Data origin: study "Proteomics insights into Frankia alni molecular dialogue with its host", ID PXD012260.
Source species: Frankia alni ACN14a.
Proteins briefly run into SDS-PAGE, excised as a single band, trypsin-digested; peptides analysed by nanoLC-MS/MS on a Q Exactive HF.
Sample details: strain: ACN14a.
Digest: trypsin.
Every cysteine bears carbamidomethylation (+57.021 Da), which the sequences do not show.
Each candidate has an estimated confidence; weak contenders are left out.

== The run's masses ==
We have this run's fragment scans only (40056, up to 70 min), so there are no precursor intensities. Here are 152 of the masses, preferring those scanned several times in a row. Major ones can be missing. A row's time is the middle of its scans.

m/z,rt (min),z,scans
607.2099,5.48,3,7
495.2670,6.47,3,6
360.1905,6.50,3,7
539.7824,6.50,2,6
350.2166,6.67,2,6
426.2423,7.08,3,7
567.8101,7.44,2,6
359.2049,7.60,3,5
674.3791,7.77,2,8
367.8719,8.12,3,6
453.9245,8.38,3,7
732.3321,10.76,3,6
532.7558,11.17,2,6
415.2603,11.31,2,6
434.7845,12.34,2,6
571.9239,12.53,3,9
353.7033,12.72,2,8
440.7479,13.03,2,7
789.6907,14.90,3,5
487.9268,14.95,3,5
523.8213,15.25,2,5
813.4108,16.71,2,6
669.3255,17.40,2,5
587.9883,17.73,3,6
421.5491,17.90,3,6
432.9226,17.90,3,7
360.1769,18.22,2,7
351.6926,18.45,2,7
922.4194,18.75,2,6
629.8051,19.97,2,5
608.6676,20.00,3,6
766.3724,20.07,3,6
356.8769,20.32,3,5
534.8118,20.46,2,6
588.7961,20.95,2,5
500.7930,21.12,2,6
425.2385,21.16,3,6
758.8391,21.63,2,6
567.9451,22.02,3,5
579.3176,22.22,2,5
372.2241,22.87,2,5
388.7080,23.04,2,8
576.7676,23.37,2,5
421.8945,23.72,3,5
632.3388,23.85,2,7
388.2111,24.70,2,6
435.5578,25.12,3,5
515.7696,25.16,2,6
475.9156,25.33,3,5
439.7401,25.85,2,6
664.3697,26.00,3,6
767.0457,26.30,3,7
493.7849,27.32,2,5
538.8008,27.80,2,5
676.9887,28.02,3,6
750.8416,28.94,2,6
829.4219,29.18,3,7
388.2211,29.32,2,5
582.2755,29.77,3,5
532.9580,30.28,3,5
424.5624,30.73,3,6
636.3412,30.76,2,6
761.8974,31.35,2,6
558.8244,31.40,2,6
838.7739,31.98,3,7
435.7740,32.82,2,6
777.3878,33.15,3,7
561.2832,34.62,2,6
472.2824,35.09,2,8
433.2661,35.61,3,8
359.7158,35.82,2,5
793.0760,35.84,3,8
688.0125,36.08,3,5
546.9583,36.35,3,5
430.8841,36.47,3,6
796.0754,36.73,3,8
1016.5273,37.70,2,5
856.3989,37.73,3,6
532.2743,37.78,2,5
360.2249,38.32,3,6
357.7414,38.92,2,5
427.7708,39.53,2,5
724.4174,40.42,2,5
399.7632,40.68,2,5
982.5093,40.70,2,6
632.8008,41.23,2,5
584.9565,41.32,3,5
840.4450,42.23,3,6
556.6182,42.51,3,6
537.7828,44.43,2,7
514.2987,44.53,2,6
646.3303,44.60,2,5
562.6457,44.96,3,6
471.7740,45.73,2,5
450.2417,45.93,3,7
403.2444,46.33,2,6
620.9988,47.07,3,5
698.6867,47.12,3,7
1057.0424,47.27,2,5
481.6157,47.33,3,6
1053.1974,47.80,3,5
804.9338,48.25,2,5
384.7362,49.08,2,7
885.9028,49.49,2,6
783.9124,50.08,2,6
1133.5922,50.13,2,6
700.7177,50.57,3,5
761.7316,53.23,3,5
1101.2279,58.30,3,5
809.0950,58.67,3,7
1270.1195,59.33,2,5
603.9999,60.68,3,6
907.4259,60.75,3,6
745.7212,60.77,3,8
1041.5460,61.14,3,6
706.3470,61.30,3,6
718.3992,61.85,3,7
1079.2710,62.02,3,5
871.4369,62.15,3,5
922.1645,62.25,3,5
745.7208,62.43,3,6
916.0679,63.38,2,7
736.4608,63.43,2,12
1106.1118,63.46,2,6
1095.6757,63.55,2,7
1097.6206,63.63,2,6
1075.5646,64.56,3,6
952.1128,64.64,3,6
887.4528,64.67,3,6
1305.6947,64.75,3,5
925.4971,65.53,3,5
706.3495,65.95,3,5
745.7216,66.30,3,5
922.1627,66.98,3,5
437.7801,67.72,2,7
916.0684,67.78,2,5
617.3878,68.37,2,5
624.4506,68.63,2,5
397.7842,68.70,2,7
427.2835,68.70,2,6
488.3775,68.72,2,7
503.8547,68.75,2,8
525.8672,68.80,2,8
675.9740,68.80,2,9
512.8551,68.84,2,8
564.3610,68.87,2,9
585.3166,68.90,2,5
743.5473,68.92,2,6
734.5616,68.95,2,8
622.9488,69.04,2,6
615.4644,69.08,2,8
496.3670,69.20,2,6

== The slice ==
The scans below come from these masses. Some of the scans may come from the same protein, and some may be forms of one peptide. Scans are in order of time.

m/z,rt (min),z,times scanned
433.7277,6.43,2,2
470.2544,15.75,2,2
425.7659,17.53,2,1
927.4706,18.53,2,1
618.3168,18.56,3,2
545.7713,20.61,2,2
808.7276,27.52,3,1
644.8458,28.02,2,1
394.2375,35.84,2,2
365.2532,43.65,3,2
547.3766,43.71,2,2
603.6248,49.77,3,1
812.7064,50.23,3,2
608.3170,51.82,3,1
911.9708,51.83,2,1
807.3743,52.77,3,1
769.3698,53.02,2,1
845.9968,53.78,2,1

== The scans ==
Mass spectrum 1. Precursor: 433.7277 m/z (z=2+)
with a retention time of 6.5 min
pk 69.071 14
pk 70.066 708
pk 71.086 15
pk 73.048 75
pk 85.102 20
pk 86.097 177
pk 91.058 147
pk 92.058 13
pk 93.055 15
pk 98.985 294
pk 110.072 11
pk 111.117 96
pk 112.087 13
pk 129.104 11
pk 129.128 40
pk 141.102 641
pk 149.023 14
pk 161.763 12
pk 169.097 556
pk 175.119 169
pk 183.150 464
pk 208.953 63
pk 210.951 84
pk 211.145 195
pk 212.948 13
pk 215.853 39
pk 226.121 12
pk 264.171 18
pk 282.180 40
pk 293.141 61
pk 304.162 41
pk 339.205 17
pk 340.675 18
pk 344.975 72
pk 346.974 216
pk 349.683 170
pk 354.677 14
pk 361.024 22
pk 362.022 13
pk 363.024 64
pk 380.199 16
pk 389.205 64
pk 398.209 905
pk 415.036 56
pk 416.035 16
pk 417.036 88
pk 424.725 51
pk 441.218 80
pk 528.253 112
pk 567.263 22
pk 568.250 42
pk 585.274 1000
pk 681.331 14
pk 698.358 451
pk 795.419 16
Interpretation: APLGSHER
ID confidence: firm
Ion assignments:
mz,ion
175.119,y1
304.162,y2
441.218,y3
528.253,y4
585.274,y5
293.141,y5^2+
698.358,y6
349.683,y6^2+
795.419,y7
398.209,y7^2+
169.097,b2
282.180,b3
339.205,b4
567.263,y5-H2O
568.250,y5-NH3
681.331,y6-NH3
340.675,y6-H2O^2+
389.205,y7-H2O^2+
264.171,b3-H2O
141.102,a2
424.725,precursor-H2O^2+
183.150,PL-CO internal
211.145,PL internal
70.066,imm P
86.097,imm L/I
110.072,imm H
112.087,imm R-NH3

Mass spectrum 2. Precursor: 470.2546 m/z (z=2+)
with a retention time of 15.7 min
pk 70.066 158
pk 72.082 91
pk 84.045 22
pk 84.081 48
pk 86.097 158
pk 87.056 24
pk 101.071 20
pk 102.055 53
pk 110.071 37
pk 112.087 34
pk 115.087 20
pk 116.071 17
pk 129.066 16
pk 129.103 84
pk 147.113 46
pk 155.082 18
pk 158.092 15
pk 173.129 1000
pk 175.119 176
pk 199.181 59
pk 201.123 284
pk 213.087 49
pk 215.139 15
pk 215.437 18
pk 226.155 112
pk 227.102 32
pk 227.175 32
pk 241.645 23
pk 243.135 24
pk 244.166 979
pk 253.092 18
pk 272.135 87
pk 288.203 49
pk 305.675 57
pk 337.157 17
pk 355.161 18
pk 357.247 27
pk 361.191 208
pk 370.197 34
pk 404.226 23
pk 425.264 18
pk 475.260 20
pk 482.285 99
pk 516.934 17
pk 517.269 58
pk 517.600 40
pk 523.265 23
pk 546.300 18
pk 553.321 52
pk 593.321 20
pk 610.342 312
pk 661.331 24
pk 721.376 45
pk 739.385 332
Interpretation: SLEGAGHLR
ID confidence: firm
Ion assignments:
mz,ion
175.119,y1
288.203,y2
425.264,y3
482.285,y4
241.645,y4^2+
553.321,y5
610.342,y6
305.675,y6^2+
739.385,y7
370.197,y7^2+
201.123,b2
158.092,y1-NH3
593.321,y6-NH3
721.376,y7-H2O
361.191,y7-H2O^2+
173.129,a2
101.071,GA-CO internal
129.066,GA internal
215.139,LE-CO internal
243.135,LE internal
84.045,imm E-H2O
86.097,imm L/I
102.055,imm E
110.071,imm H
112.087,imm R-NH3
Probable second peptide in the scan: QIHAGAAPDAATGAR, 3+, precursor 469.58. Ions: y4 404.226, y5 475.260, y6 546.300, y7 661.331

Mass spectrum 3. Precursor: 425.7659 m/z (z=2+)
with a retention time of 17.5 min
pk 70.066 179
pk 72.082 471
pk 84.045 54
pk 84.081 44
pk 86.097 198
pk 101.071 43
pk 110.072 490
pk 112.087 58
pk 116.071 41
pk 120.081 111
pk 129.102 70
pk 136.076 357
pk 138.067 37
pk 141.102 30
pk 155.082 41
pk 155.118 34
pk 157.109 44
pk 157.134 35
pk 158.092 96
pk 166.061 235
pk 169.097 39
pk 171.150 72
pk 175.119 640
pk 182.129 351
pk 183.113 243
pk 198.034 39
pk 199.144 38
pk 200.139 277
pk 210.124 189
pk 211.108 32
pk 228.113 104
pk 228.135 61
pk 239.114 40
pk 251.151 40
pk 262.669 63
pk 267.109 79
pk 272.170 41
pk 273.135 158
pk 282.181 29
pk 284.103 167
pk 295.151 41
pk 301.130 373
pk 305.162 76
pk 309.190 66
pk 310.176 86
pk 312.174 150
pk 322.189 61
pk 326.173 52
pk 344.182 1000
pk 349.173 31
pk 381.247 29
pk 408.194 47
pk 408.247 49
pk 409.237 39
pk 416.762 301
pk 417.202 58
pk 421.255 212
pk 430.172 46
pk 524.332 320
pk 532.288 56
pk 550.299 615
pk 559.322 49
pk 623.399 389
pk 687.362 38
Interpretation: QVVVIHR
ID confidence: good
Ion assignments:
mz,ion
175.119,y1
524.332,y4
262.669,y4^2+
623.399,y5
228.135,b2
157.109,y1-H2O
158.092,y1-NH3
295.151,y2-NH3
210.124,b2-H2O
211.108,b2-NH3
309.190,b3-H2O
310.176,b3-NH3
101.071,a1
200.139,a2
416.762,precursor-H2O^2+
171.150,VV-CO internal
199.144,VV internal
251.151,IH internal
72.082,imm V
84.045,imm Q-NH3
86.097,imm L/I
110.072,imm H
112.087,imm R-NH3

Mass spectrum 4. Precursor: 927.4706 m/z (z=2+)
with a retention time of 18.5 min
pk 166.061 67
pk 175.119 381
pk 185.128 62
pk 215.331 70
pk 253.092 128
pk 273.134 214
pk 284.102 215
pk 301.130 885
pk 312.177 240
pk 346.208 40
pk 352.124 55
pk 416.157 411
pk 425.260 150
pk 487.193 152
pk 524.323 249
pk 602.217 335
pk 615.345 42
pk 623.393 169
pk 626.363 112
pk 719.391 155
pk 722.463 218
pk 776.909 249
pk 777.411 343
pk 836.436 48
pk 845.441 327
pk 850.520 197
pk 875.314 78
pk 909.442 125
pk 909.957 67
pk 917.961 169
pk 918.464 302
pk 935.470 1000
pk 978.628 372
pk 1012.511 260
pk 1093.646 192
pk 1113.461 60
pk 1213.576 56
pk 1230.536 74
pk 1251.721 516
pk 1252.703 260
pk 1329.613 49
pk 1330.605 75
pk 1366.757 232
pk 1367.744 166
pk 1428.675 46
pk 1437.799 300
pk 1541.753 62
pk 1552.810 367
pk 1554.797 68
Interpretation: YHDADGTDKQVVVIHR at M+1
ID confidence: firm
Ion assignments:
mz,ion
175.119,y1
312.177,y2
425.260,y3
524.323,y4
623.393,y5
722.463,y6
850.520,y7
978.628,y8
1093.646,y9
1251.721,y11
626.363,y11^2+
1366.757,y12
1437.799,y13
719.391,y13^2+
1552.810,y14
776.909,y14^2+
845.441,y15^2+
301.130,b2
416.157,b3
487.193,b4
602.217,b5
875.314,b8
1230.536,b11
1329.613,b12
1428.675,b13
1541.753,b14
836.436,y15-H2O^2+
1113.461,b10-H2O
273.134,a2
917.961,precursor-H2O^2+
918.464,precursor-NH3^2+
253.092,HD internal
777.411,y14^2+ 13C
1330.605,b12 13C

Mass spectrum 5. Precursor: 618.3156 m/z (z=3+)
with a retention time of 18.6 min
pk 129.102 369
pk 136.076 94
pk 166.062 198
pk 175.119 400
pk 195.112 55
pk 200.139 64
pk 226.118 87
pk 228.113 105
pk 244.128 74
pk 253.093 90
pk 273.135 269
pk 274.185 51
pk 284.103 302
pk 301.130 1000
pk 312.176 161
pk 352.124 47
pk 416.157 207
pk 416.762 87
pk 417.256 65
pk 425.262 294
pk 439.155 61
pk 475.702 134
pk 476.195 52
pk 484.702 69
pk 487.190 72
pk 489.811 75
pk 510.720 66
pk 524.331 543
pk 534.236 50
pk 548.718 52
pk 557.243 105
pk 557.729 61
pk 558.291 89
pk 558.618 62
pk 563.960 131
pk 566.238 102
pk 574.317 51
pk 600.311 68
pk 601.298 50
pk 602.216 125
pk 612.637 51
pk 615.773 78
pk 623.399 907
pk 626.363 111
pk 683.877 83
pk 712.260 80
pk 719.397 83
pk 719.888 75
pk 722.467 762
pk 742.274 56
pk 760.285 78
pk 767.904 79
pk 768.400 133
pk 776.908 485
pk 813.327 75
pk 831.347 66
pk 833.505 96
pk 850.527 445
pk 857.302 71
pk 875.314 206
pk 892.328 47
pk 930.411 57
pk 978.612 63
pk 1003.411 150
Relative to scan 3, this peptide measures about 1002.41 Da heavier. Shared peaks include scan 3's y1, y4 and y5.
Interpretation: YHDADGTDKQVVVIHR
ID confidence: firm
Ion assignments:
mz,ion
175.119,y1
312.176,y2
425.262,y3
524.331,y4
623.399,y5
722.467,y6
850.527,y7
978.612,y8
489.811,y8^2+
626.363,y11^2+
683.877,y12^2+
719.397,y13^2+
776.908,y14^2+
563.960,y15^3+
301.130,b2
416.157,b3
487.190,b4
602.216,b5
760.285,b7
875.314,b8
1003.411,b9
566.238,b10^2+
615.773,b11^2+
833.505,y7-NH3
417.256,y7-NH3^2+
767.904,y14-H2O^2+
768.400,y14-NH3^2+
742.274,b7-H2O
857.302,b8-H2O
557.729,b10-NH3^2+
273.135,a2
612.637,precursor-NH3^3+
244.128,DK internal
253.093,HD internal
439.155,HDAD internal
136.076,imm Y

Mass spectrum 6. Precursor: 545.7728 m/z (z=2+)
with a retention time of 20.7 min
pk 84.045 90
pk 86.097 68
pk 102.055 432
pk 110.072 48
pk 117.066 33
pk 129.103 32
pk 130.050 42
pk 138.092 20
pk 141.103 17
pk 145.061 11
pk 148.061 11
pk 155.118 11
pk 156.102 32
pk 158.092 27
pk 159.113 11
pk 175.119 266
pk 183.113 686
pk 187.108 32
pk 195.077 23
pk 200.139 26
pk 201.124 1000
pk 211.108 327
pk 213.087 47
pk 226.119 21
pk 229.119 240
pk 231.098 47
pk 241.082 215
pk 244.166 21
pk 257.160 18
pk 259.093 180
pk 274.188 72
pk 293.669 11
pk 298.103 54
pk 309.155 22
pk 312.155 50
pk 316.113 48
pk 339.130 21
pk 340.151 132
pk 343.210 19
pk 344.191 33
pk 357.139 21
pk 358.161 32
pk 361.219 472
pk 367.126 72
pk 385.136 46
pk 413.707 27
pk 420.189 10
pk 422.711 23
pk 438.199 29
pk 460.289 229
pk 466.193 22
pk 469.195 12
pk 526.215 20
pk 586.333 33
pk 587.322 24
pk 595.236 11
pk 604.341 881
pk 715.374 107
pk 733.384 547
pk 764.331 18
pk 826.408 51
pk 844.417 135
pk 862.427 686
Interpretation: EVEEGSVSVR
ID confidence: firm
Ion assignments:
mz,ion
175.119,y1
274.188,y2
361.219,y3
460.289,y4
604.341,y6
733.384,y7
862.427,y8
229.119,b2
358.161,b3
158.092,y1-NH3
257.160,y2-NH3
343.210,y3-H2O
344.191,y3-NH3
586.333,y6-H2O
293.669,y6-H2O^2+
715.374,y7-H2O
844.417,y8-H2O
422.711,y8-H2O^2+
211.108,b2-H2O
340.151,b3-H2O
469.195,b4-H2O
526.215,b5-H2O
102.055,a1
201.124,a2
117.066,GS-CO internal
145.061,GS internal
159.113,SV-CO internal
187.108,SV internal
231.098,EE-CO internal
241.082,EE-H2O internal
259.093,EE internal
298.103,EEG-H2O internal
316.113,EEG internal
84.045,imm E-H2O

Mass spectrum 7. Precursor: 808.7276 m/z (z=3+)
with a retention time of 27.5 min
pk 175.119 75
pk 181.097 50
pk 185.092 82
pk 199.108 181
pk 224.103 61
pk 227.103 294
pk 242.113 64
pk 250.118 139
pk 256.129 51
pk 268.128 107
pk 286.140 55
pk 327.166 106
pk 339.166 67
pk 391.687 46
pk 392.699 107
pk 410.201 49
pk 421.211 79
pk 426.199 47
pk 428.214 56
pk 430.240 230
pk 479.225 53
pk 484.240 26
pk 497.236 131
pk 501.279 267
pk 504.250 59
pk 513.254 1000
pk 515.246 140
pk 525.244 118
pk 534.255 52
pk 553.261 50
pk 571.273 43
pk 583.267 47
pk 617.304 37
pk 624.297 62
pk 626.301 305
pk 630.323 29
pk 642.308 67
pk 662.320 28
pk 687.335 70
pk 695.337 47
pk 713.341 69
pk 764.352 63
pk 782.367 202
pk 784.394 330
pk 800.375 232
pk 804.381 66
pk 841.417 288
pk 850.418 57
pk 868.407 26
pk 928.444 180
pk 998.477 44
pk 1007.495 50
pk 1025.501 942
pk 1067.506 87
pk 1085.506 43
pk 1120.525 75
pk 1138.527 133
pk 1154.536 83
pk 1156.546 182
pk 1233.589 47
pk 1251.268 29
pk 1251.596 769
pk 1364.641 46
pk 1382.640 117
Interpretation: no reliable match

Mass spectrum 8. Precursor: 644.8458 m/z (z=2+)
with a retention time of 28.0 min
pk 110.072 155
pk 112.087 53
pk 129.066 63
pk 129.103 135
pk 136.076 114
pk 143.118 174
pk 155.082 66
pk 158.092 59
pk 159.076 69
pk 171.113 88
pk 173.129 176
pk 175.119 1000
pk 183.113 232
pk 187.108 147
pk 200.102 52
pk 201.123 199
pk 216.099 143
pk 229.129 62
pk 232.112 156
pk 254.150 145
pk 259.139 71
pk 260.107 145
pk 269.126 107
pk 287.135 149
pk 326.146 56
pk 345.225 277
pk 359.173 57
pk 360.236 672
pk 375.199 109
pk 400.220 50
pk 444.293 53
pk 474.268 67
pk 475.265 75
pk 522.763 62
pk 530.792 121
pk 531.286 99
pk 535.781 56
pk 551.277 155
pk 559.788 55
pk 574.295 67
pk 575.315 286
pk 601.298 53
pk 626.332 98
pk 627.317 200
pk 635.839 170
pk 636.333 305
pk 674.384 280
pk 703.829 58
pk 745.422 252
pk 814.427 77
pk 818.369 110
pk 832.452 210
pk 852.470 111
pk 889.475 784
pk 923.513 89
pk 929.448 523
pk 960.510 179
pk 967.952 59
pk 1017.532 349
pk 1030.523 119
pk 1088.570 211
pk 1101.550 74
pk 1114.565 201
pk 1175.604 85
Interpretation: LSAGAGSAVTVAER
ID confidence: firm
Ion assignments:
mz,ion
175.119,y1
375.199,y3
474.268,y4
575.315,y5
674.384,y6
745.422,y7
832.452,y8
889.475,y9
960.510,y10
1017.532,y11
1088.570,y12
1175.604,y13
201.123,b2
400.220,b5
1114.565,b13
158.092,y1-NH3
287.135,y2-NH3
535.781,y12-H2O^2+
183.113,b2-H2O
254.150,b3-H2O
173.129,a2
635.839,precursor-H2O^2+
636.333,precursor-NH3^2+
129.066,AG internal
143.118,AV-CO internal
159.076,SA internal
171.113,AV internal
200.102,AGA internal
216.099,SAG internal
112.087,imm R-NH3
Probable second peptide in the scan: CVVLEDSPSGAR, 2+, precursor 645.31. Ions: b2 260.107, b3 359.173, y6 574.295, b5 601.298, y8 818.369, y10 1030.523

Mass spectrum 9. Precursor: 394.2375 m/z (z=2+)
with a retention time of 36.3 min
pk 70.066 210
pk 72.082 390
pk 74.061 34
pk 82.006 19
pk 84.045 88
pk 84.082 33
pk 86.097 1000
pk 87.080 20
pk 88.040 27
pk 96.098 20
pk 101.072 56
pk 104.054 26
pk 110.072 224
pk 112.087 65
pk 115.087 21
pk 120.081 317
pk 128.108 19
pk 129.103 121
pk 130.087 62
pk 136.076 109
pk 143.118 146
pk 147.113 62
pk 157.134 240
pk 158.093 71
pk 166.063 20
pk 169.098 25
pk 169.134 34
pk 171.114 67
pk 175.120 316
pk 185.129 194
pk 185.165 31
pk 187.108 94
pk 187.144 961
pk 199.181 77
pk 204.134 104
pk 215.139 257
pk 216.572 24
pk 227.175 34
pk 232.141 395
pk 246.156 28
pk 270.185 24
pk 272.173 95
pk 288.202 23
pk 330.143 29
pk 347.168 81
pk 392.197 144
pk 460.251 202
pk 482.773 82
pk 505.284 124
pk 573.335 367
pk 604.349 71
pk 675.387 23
Interpretation: TLLLDGR
ID confidence: firm
Ion assignments:
mz,ion
175.120,y1
232.141,y2
347.168,y3
460.251,y4
573.335,y5
215.139,b2
158.093,y1-NH3
330.143,y3-NH3
74.061,a1
187.144,a2
199.181,LL-CO internal
227.175,LL internal
86.097,imm L/I
88.040,imm D
112.087,imm R-NH3

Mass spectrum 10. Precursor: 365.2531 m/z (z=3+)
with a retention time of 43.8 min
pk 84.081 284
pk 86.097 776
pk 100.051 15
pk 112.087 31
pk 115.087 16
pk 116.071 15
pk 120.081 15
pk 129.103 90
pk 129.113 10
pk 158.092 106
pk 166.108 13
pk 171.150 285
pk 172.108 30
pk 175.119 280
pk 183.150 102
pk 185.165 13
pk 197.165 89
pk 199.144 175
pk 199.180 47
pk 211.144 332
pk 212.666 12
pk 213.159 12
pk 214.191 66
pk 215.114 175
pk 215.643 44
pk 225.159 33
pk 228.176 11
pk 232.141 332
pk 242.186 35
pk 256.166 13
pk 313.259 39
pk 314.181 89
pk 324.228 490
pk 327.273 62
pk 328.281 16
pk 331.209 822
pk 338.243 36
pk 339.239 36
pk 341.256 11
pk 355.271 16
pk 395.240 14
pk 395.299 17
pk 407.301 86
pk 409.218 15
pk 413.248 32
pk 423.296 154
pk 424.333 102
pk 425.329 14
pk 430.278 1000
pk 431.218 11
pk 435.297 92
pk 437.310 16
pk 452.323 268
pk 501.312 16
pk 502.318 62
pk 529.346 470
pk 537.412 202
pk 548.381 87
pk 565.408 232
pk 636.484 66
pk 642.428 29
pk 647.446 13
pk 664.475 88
Interpretation: KIPLIVVVGR
ID confidence: firm
Ion assignments:
mz,ion
175.119,y1
232.141,y2
331.209,y3
166.108,y3^2+
430.278,y4
215.643,y4^2+
529.346,y5
642.428,y6
242.186,b2
339.239,b3
452.323,b4
565.408,b5
664.475,b6
158.092,y1-NH3
215.114,y2-NH3
314.181,y3-NH3
413.248,y4-NH3
225.159,b2-NH3
435.297,b4-NH3
548.381,b5-NH3
647.446,b6-NH3
324.228,b6-NH3^2+
423.296,b8-NH3^2+
214.191,a2
537.412,a5
636.484,a6
171.150,VV-CO internal
183.150,IP-CO internal
185.165,IV-CO internal
199.144,VV internal
211.144,IP internal
213.159,IV internal
256.166,VVG internal
437.310,IPLI internal
84.081,imm K-NH3
86.097,imm L/I
112.087,imm R-NH3
129.113,imm R

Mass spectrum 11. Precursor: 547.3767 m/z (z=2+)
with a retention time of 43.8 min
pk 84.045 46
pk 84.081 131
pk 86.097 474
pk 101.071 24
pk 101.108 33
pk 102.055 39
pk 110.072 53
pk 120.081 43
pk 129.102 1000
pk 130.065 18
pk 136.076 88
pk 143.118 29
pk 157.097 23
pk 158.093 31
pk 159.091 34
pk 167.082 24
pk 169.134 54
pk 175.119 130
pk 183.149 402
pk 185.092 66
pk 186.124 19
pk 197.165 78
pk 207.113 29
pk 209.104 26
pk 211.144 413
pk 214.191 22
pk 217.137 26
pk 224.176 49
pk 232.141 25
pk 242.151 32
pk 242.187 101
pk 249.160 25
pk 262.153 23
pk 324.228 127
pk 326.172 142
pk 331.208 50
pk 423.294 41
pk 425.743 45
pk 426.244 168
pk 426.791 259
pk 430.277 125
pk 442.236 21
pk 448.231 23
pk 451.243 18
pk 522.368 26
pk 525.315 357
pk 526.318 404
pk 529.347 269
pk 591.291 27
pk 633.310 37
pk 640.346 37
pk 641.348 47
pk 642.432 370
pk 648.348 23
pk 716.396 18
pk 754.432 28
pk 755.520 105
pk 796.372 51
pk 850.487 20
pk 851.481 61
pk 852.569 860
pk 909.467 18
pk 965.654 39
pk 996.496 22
Same neutral mass as scan 10, at another charge and at about the same time. The peaks in common include scan 10's b2, y1, y2, y3, y4, y5 and y6.
Interpretation: KIPLIVVVGR
ID confidence: firm
Ion assignments:
mz,ion
175.119,y1
232.141,y2
331.208,y3
430.277,y4
529.347,y5
642.432,y6
755.520,y7
852.569,y8
426.791,y8^2+
965.654,y9
242.187,b2
158.093,y1-NH3
224.176,b2-H2O
324.228,b6-NH3^2+
423.294,b8-NH3^2+
101.108,a1
214.191,a2
129.102,VG-CO internal
157.097,VG internal
183.149,IP-CO internal
211.144,IP internal
522.368,PLIVV internal
84.081,imm K-NH3
86.097,imm L/I

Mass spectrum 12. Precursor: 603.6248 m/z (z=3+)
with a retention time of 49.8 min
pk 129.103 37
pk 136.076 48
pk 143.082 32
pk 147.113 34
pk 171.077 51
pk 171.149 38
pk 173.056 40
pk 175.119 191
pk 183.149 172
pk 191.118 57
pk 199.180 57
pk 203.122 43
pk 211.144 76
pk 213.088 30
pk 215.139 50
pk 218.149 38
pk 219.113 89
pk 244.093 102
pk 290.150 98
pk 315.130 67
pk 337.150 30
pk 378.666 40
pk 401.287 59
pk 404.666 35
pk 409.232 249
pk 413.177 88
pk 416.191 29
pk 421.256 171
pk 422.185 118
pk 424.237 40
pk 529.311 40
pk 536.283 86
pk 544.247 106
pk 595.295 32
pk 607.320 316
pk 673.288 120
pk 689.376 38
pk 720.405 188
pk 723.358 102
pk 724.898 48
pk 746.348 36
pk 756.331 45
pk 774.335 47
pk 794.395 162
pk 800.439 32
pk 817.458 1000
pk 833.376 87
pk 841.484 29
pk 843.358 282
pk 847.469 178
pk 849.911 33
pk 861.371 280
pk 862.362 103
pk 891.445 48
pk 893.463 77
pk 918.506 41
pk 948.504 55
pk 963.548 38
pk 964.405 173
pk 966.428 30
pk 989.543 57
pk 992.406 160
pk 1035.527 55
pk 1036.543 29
Interpretation: DRSGQETSMPLADFVR
ID confidence: firm
Ion assignments:
mz,ion
175.119,y1
421.256,y3
536.283,y4
607.320,y5
720.405,y6
817.458,y7
409.232,y7^2+
948.504,y8
1035.527,y9
416.191,b4
544.247,b5
673.288,b6
337.150,b6^2+
774.335,b7
861.371,b8
992.406,b9
800.439,y7-NH3
756.331,b7-H2O
378.666,b7-H2O^2+
843.358,b8-H2O
422.185,b8-H2O^2+
746.348,a7
833.376,a8
183.149,PL-CO internal
211.144,PL internal
315.130,GQE internal

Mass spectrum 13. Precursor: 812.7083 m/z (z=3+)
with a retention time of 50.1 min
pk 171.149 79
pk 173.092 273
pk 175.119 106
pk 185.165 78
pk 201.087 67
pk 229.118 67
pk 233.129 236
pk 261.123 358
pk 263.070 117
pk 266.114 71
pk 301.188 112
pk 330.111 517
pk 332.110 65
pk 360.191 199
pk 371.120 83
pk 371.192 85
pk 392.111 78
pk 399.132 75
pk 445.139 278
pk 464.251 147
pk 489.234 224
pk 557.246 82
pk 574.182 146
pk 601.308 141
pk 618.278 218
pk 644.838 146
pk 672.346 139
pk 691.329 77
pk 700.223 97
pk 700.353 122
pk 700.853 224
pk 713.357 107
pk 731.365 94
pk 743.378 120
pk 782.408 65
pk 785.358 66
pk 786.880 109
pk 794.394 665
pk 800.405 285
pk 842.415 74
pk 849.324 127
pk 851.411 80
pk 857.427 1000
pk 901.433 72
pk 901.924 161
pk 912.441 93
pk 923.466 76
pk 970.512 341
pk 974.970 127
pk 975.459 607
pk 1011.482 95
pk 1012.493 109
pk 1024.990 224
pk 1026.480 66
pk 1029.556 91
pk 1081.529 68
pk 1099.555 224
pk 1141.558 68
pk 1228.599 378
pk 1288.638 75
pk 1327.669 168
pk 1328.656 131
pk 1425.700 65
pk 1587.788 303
Interpretation: EAM[Oxidation]DESGIPYVEELGGAAHYGPK
ID confidence: firm
Ion assignments:
mz,ion
301.188,y3
464.251,y4
601.308,y5
672.346,y6
743.378,y7
800.405,y8
857.427,y9
970.512,y10
1099.555,y11
1228.599,y12
1327.669,y13
1587.788,y15
794.394,y15^2+
201.087,b2
849.324,b8
330.111,b3-H2O
445.139,b4-H2O
574.182,b5-H2O
173.092,a2
229.118,VE internal
233.129,PY-CO internal
261.123,PY internal
263.070,M[Oxidation]D internal
332.110,DES internal
360.191,PYV internal
392.111,M[Oxidation]DE internal
489.234,PYVE internal
618.278,PYVEE internal
731.365,PYVEEL internal

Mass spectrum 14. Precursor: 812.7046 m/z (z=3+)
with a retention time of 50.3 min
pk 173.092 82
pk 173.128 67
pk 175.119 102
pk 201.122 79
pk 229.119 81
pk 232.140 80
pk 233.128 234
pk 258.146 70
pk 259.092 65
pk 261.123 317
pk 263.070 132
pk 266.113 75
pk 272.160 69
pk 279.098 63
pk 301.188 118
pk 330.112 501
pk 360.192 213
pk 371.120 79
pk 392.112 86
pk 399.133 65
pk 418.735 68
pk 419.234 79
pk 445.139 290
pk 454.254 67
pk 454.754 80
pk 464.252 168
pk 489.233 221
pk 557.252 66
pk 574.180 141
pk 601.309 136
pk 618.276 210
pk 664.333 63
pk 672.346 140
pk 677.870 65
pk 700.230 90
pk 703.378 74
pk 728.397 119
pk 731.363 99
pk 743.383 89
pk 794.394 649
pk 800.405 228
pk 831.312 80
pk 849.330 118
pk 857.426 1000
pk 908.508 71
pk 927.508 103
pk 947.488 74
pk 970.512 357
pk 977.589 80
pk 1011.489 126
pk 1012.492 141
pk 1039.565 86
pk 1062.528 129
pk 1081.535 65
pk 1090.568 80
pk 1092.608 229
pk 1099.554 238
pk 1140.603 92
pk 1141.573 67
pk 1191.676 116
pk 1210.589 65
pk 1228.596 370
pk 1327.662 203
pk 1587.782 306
Same precursor as scan 13 and at about the same time. The peaks in common include that scan's y8, y9, y10, y11, y12, y13, y15 and y15^2+.
Interpretation: EAM[Oxidation]DESGIPYVEELGGAAHYGPK
ID confidence: firm
Ion assignments:
mz,ion
301.188,y3
464.252,y4
601.309,y5
672.346,y6
743.383,y7
800.405,y8
857.426,y9
970.512,y10
1099.554,y11
1228.596,y12
1327.662,y13
664.333,y13^2+
1587.782,y15
794.394,y15^2+
849.330,b8
1081.535,y11-H2O
1210.589,y12-H2O
330.112,b3-H2O
445.139,b4-H2O
574.180,b5-H2O
831.312,b8-H2O
173.092,a2
201.122,VE-CO internal
229.119,VE internal
233.128,PY-CO internal
258.146,SGI internal
259.092,EE internal
261.123,PY internal
263.070,M[Oxidation]D internal
360.192,PYV internal
392.112,M[Oxidation]DE internal
489.233,PYVE internal
618.276,PYVEE internal
731.363,PYVEEL internal

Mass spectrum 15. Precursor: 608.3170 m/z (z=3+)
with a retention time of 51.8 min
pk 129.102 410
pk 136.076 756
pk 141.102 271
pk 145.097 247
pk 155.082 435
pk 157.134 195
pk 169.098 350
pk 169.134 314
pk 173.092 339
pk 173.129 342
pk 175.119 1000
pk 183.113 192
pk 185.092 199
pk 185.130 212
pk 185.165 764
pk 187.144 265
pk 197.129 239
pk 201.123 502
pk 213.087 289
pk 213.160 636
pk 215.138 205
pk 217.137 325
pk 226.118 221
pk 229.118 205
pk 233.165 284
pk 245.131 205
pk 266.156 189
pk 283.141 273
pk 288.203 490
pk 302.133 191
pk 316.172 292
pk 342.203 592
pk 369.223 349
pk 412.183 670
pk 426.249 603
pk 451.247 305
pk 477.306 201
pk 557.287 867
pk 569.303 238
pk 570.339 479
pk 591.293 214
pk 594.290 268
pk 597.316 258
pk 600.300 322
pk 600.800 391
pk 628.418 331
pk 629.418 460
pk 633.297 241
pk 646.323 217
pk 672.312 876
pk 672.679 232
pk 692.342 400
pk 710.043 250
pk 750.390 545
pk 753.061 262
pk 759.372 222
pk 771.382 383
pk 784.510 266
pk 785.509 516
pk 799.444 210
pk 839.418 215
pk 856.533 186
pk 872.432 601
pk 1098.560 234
Interpretation: LVEVPAAGDVTVDMGPPR
ID confidence: firm
Ion assignments:
mz,ion
175.119,y1
369.223,y3
426.249,y4
557.287,y5
672.312,y6
771.382,y7
872.432,y8
213.160,b2
342.203,b3
185.165,a2
412.183,PAAGD internal

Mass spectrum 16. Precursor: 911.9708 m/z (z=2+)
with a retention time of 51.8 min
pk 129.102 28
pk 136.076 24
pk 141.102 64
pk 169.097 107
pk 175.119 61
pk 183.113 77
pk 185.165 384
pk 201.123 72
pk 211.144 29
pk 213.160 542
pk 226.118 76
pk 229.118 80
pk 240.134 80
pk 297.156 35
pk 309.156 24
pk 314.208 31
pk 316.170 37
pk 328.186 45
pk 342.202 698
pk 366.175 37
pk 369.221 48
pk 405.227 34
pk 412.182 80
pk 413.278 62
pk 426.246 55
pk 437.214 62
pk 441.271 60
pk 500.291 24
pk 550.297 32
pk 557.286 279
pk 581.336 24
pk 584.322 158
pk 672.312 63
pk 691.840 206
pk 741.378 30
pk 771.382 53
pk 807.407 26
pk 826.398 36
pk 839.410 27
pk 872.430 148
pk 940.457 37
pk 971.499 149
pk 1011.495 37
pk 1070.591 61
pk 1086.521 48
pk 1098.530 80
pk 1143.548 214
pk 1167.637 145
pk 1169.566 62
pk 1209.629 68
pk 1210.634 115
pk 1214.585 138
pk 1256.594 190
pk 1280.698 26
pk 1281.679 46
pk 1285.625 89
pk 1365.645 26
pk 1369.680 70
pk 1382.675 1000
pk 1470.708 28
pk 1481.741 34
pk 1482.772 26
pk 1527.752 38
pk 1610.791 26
Same neutral mass as scan 15, at another charge and at about the same time. The peaks in common include scan 15's b3, y1, y3, y4, y5, y6, y7 and y8.
Interpretation: LVEVPAAGDVTVDMGPPR
ID confidence: firm
Ion assignments:
mz,ion
175.119,y1
369.221,y3
426.246,y4
557.286,y5
672.312,y6
771.382,y7
872.430,y8
971.499,y9
1086.521,y10
1143.548,y11
1214.585,y12
1285.625,y13
1382.675,y14
691.840,y14^2+
1481.741,y15
741.378,y15^2+
1610.791,y16
213.160,b2
342.202,b3
441.271,b4
1365.645,y14-NH3
185.165,a2
314.208,a3
413.278,a4
141.102,PA-CO internal
169.097,PA internal
183.113,VT-H2O internal
201.123,VT internal
229.118,VE internal
240.134,PAA internal
297.156,PAAG internal
328.186,VEV internal
412.182,PAAGD internal

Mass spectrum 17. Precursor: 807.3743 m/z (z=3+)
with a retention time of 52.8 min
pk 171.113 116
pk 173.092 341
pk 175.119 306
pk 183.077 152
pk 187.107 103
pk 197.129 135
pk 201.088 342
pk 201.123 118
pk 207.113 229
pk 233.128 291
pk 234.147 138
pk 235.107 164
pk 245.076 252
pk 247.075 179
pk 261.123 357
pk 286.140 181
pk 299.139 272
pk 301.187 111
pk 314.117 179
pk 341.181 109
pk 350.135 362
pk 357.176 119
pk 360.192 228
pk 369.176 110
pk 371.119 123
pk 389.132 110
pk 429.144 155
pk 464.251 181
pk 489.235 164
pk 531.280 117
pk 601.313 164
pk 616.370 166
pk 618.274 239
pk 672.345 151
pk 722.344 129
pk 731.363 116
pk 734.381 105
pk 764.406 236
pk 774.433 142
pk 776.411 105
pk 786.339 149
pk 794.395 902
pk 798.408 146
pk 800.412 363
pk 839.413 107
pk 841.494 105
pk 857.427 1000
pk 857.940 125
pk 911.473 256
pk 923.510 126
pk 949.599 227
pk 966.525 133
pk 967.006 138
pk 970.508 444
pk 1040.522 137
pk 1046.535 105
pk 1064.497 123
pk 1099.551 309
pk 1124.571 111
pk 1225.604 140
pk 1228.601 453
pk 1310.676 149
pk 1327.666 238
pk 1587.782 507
Compared with scan 14, this peptide measures about 15.99 Da lighter. Shared peaks include that scan's y8, y9, y10, y11, y12, y13, y15 and y15^2+.
Interpretation: EAMDESGIPYVEELGGAAHYGPK
ID confidence: firm
Ion assignments:
mz,ion
301.187,y3
464.251,y4
601.313,y5
672.345,y6
800.412,y8
857.427,y9
970.508,y10
1099.551,y11
1228.601,y12
1327.666,y13
1587.782,y15
794.395,y15^2+
201.088,b2
183.077,b2-H2O
314.117,b3-H2O
429.144,b4-H2O
173.092,a2
171.113,GI internal
233.128,PY-CO internal
245.076,DE internal
247.075,MD internal
261.123,PY internal
357.176,ELGG internal
360.192,PYV internal
389.132,DESG internal
489.235,PYVE internal
618.274,PYVEE internal
731.363,PYVEEL internal
Probable second peptide in the scan: THLM[Oxidation]DATPVTLGQEFGGYAAAVR, 3+, precursor 807.73. Ions: y1 175.119, y8 764.406, y9 911.473, y10 1040.522, y12 1225.604

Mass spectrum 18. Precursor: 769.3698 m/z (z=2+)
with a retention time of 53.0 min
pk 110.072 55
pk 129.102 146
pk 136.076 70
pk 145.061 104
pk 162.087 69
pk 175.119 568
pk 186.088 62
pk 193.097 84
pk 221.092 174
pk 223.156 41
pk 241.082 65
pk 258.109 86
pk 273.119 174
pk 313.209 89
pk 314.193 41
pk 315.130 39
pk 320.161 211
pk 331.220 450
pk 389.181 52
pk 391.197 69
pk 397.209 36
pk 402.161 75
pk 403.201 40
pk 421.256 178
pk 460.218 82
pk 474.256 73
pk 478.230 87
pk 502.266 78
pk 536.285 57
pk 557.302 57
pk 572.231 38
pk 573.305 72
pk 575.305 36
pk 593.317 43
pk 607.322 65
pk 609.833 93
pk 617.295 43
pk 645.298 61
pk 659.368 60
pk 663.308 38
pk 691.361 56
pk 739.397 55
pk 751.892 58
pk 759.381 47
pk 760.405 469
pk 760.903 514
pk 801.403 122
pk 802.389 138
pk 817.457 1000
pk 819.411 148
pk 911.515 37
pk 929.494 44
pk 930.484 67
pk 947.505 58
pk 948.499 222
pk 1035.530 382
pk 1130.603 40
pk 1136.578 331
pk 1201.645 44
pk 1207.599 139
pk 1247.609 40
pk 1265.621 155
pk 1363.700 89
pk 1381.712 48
Compared with scan 12, this peptide measures about 271.13 Da lighter. Recurring here: scan 12's y1, y3, y4, y5, y7, y8 and y9. Moved by the same mass: scan 12's b4 to 145.061 (b2 here), b5 to 273.119 (b3 here), b6 to 402.161 (b4 here).
Interpretation: SGQETSMPLADFVR
ID confidence: firm
Ion assignments:
mz,ion
175.119,y1
421.256,y3
536.285,y4
607.322,y5
817.457,y7
948.499,y8
1035.530,y9
1136.578,y10
1265.621,y11
145.061,b2
273.119,b3
402.161,b4
930.484,y8-H2O
1247.609,y11-H2O
572.231,b6-H2O
186.088,GQ internal
258.109,QE internal
315.130,GQE internal
397.209,PLAD internal

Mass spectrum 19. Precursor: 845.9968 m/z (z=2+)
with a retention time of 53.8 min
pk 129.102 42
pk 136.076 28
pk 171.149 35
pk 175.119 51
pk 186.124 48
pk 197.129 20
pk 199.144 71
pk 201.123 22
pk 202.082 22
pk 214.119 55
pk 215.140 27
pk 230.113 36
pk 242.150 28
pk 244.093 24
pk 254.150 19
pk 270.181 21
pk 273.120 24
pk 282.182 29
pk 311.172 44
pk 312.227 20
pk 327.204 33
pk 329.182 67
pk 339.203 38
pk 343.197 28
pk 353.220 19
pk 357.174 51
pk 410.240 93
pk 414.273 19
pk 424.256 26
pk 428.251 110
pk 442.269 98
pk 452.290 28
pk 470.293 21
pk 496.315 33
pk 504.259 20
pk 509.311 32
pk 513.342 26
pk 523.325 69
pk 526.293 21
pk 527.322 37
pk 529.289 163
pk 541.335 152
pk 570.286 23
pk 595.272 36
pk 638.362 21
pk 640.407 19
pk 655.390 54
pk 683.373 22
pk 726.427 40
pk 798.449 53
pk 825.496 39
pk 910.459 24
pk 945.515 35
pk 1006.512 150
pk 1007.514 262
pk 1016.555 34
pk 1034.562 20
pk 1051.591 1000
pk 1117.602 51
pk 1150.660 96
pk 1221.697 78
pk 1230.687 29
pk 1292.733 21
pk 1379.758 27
Interpretation: VVLSAAVPEVAPLAGAAR
ID confidence: firm
Ion assignments:
mz,ion
175.119,y1
655.390,y7
726.427,y8
825.496,y9
1051.591,y11
1150.660,y12
1221.697,y13
1292.733,y14
1379.758,y15
199.144,b2
312.227,b3
470.293,b5
541.335,b6
640.407,b7
638.362,y7-NH3
1034.562,y11-NH3
452.290,b5-H2O
523.325,b6-H2O
171.149,a2
513.342,a6
197.129,VP internal
201.123,LS internal
230.113,SAA internal
242.150,AAV internal
282.182,APL internal
329.182,SAAV internal
339.203,AAVP internal
343.197,LSAA internal
353.220,APLA internal
410.240,PLAGA internal
Probable second peptide in the scan: NVLDQLPPPADPAWR, 2+, precursor 844.94. Ions: b2 214.119, b3 327.204, y4 529.289, b5 570.286, b6 683.373, y9 1006.512

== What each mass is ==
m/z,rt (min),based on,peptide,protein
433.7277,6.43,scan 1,APLGSHER,thrS
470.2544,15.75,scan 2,SLEGAGHLR,thrS
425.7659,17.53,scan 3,QVVVIHR,thrS
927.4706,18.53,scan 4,YHDADGTDKQVVVIHR at M+1,thrS
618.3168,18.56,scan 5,YHDADGTDKQVVVIHR,thrS
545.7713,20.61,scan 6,EVEEGSVSVR,thrS
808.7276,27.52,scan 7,not assigned,-
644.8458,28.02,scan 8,LSAGAGSAVTVAER,dapF
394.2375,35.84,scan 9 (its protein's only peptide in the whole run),TLLLDGR,"L-2,4-diaminobutyrate decarboxylase (Q0RBY5) (rests on one peptide)"
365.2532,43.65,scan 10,KIPLIVVVGR,thrS
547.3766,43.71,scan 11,KIPLIVVVGR,thrS
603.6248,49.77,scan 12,DRSGQETSMPLADFVR,thrS
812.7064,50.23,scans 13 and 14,EAM[Oxidation]DESGIPYVEELGGAAHYGPK,thrS
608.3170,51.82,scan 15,LVEVPAAGDVTVDMGPPR,dapF
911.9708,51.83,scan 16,LVEVPAAGDVTVDMGPPR,dapF
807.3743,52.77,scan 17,EAMDESGIPYVEELGGAAHYGPK,thrS
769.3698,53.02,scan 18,SGQETSMPLADFVR,thrS
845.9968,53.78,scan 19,VVLSAAVPEVAPLAGAAR,dapF

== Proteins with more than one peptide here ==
- Scans 1, 2, 3, 4, 5, 6, 10, 11, 12, 13, 14, 17 and 18: 9 peptides of Threonine--tRNA ligase (thrS, Q0RTX6). These scans cover residues 468-490, 522-545, 614-623, 625-650 and 660-668 of its 682 residues.
- Scans 8, 15, 16 and 19: 3 peptides of Diaminopimelate epimerase (dapF, Q0RDX7). These scans cover residues 54-71 and 119-150 of its 368 residues.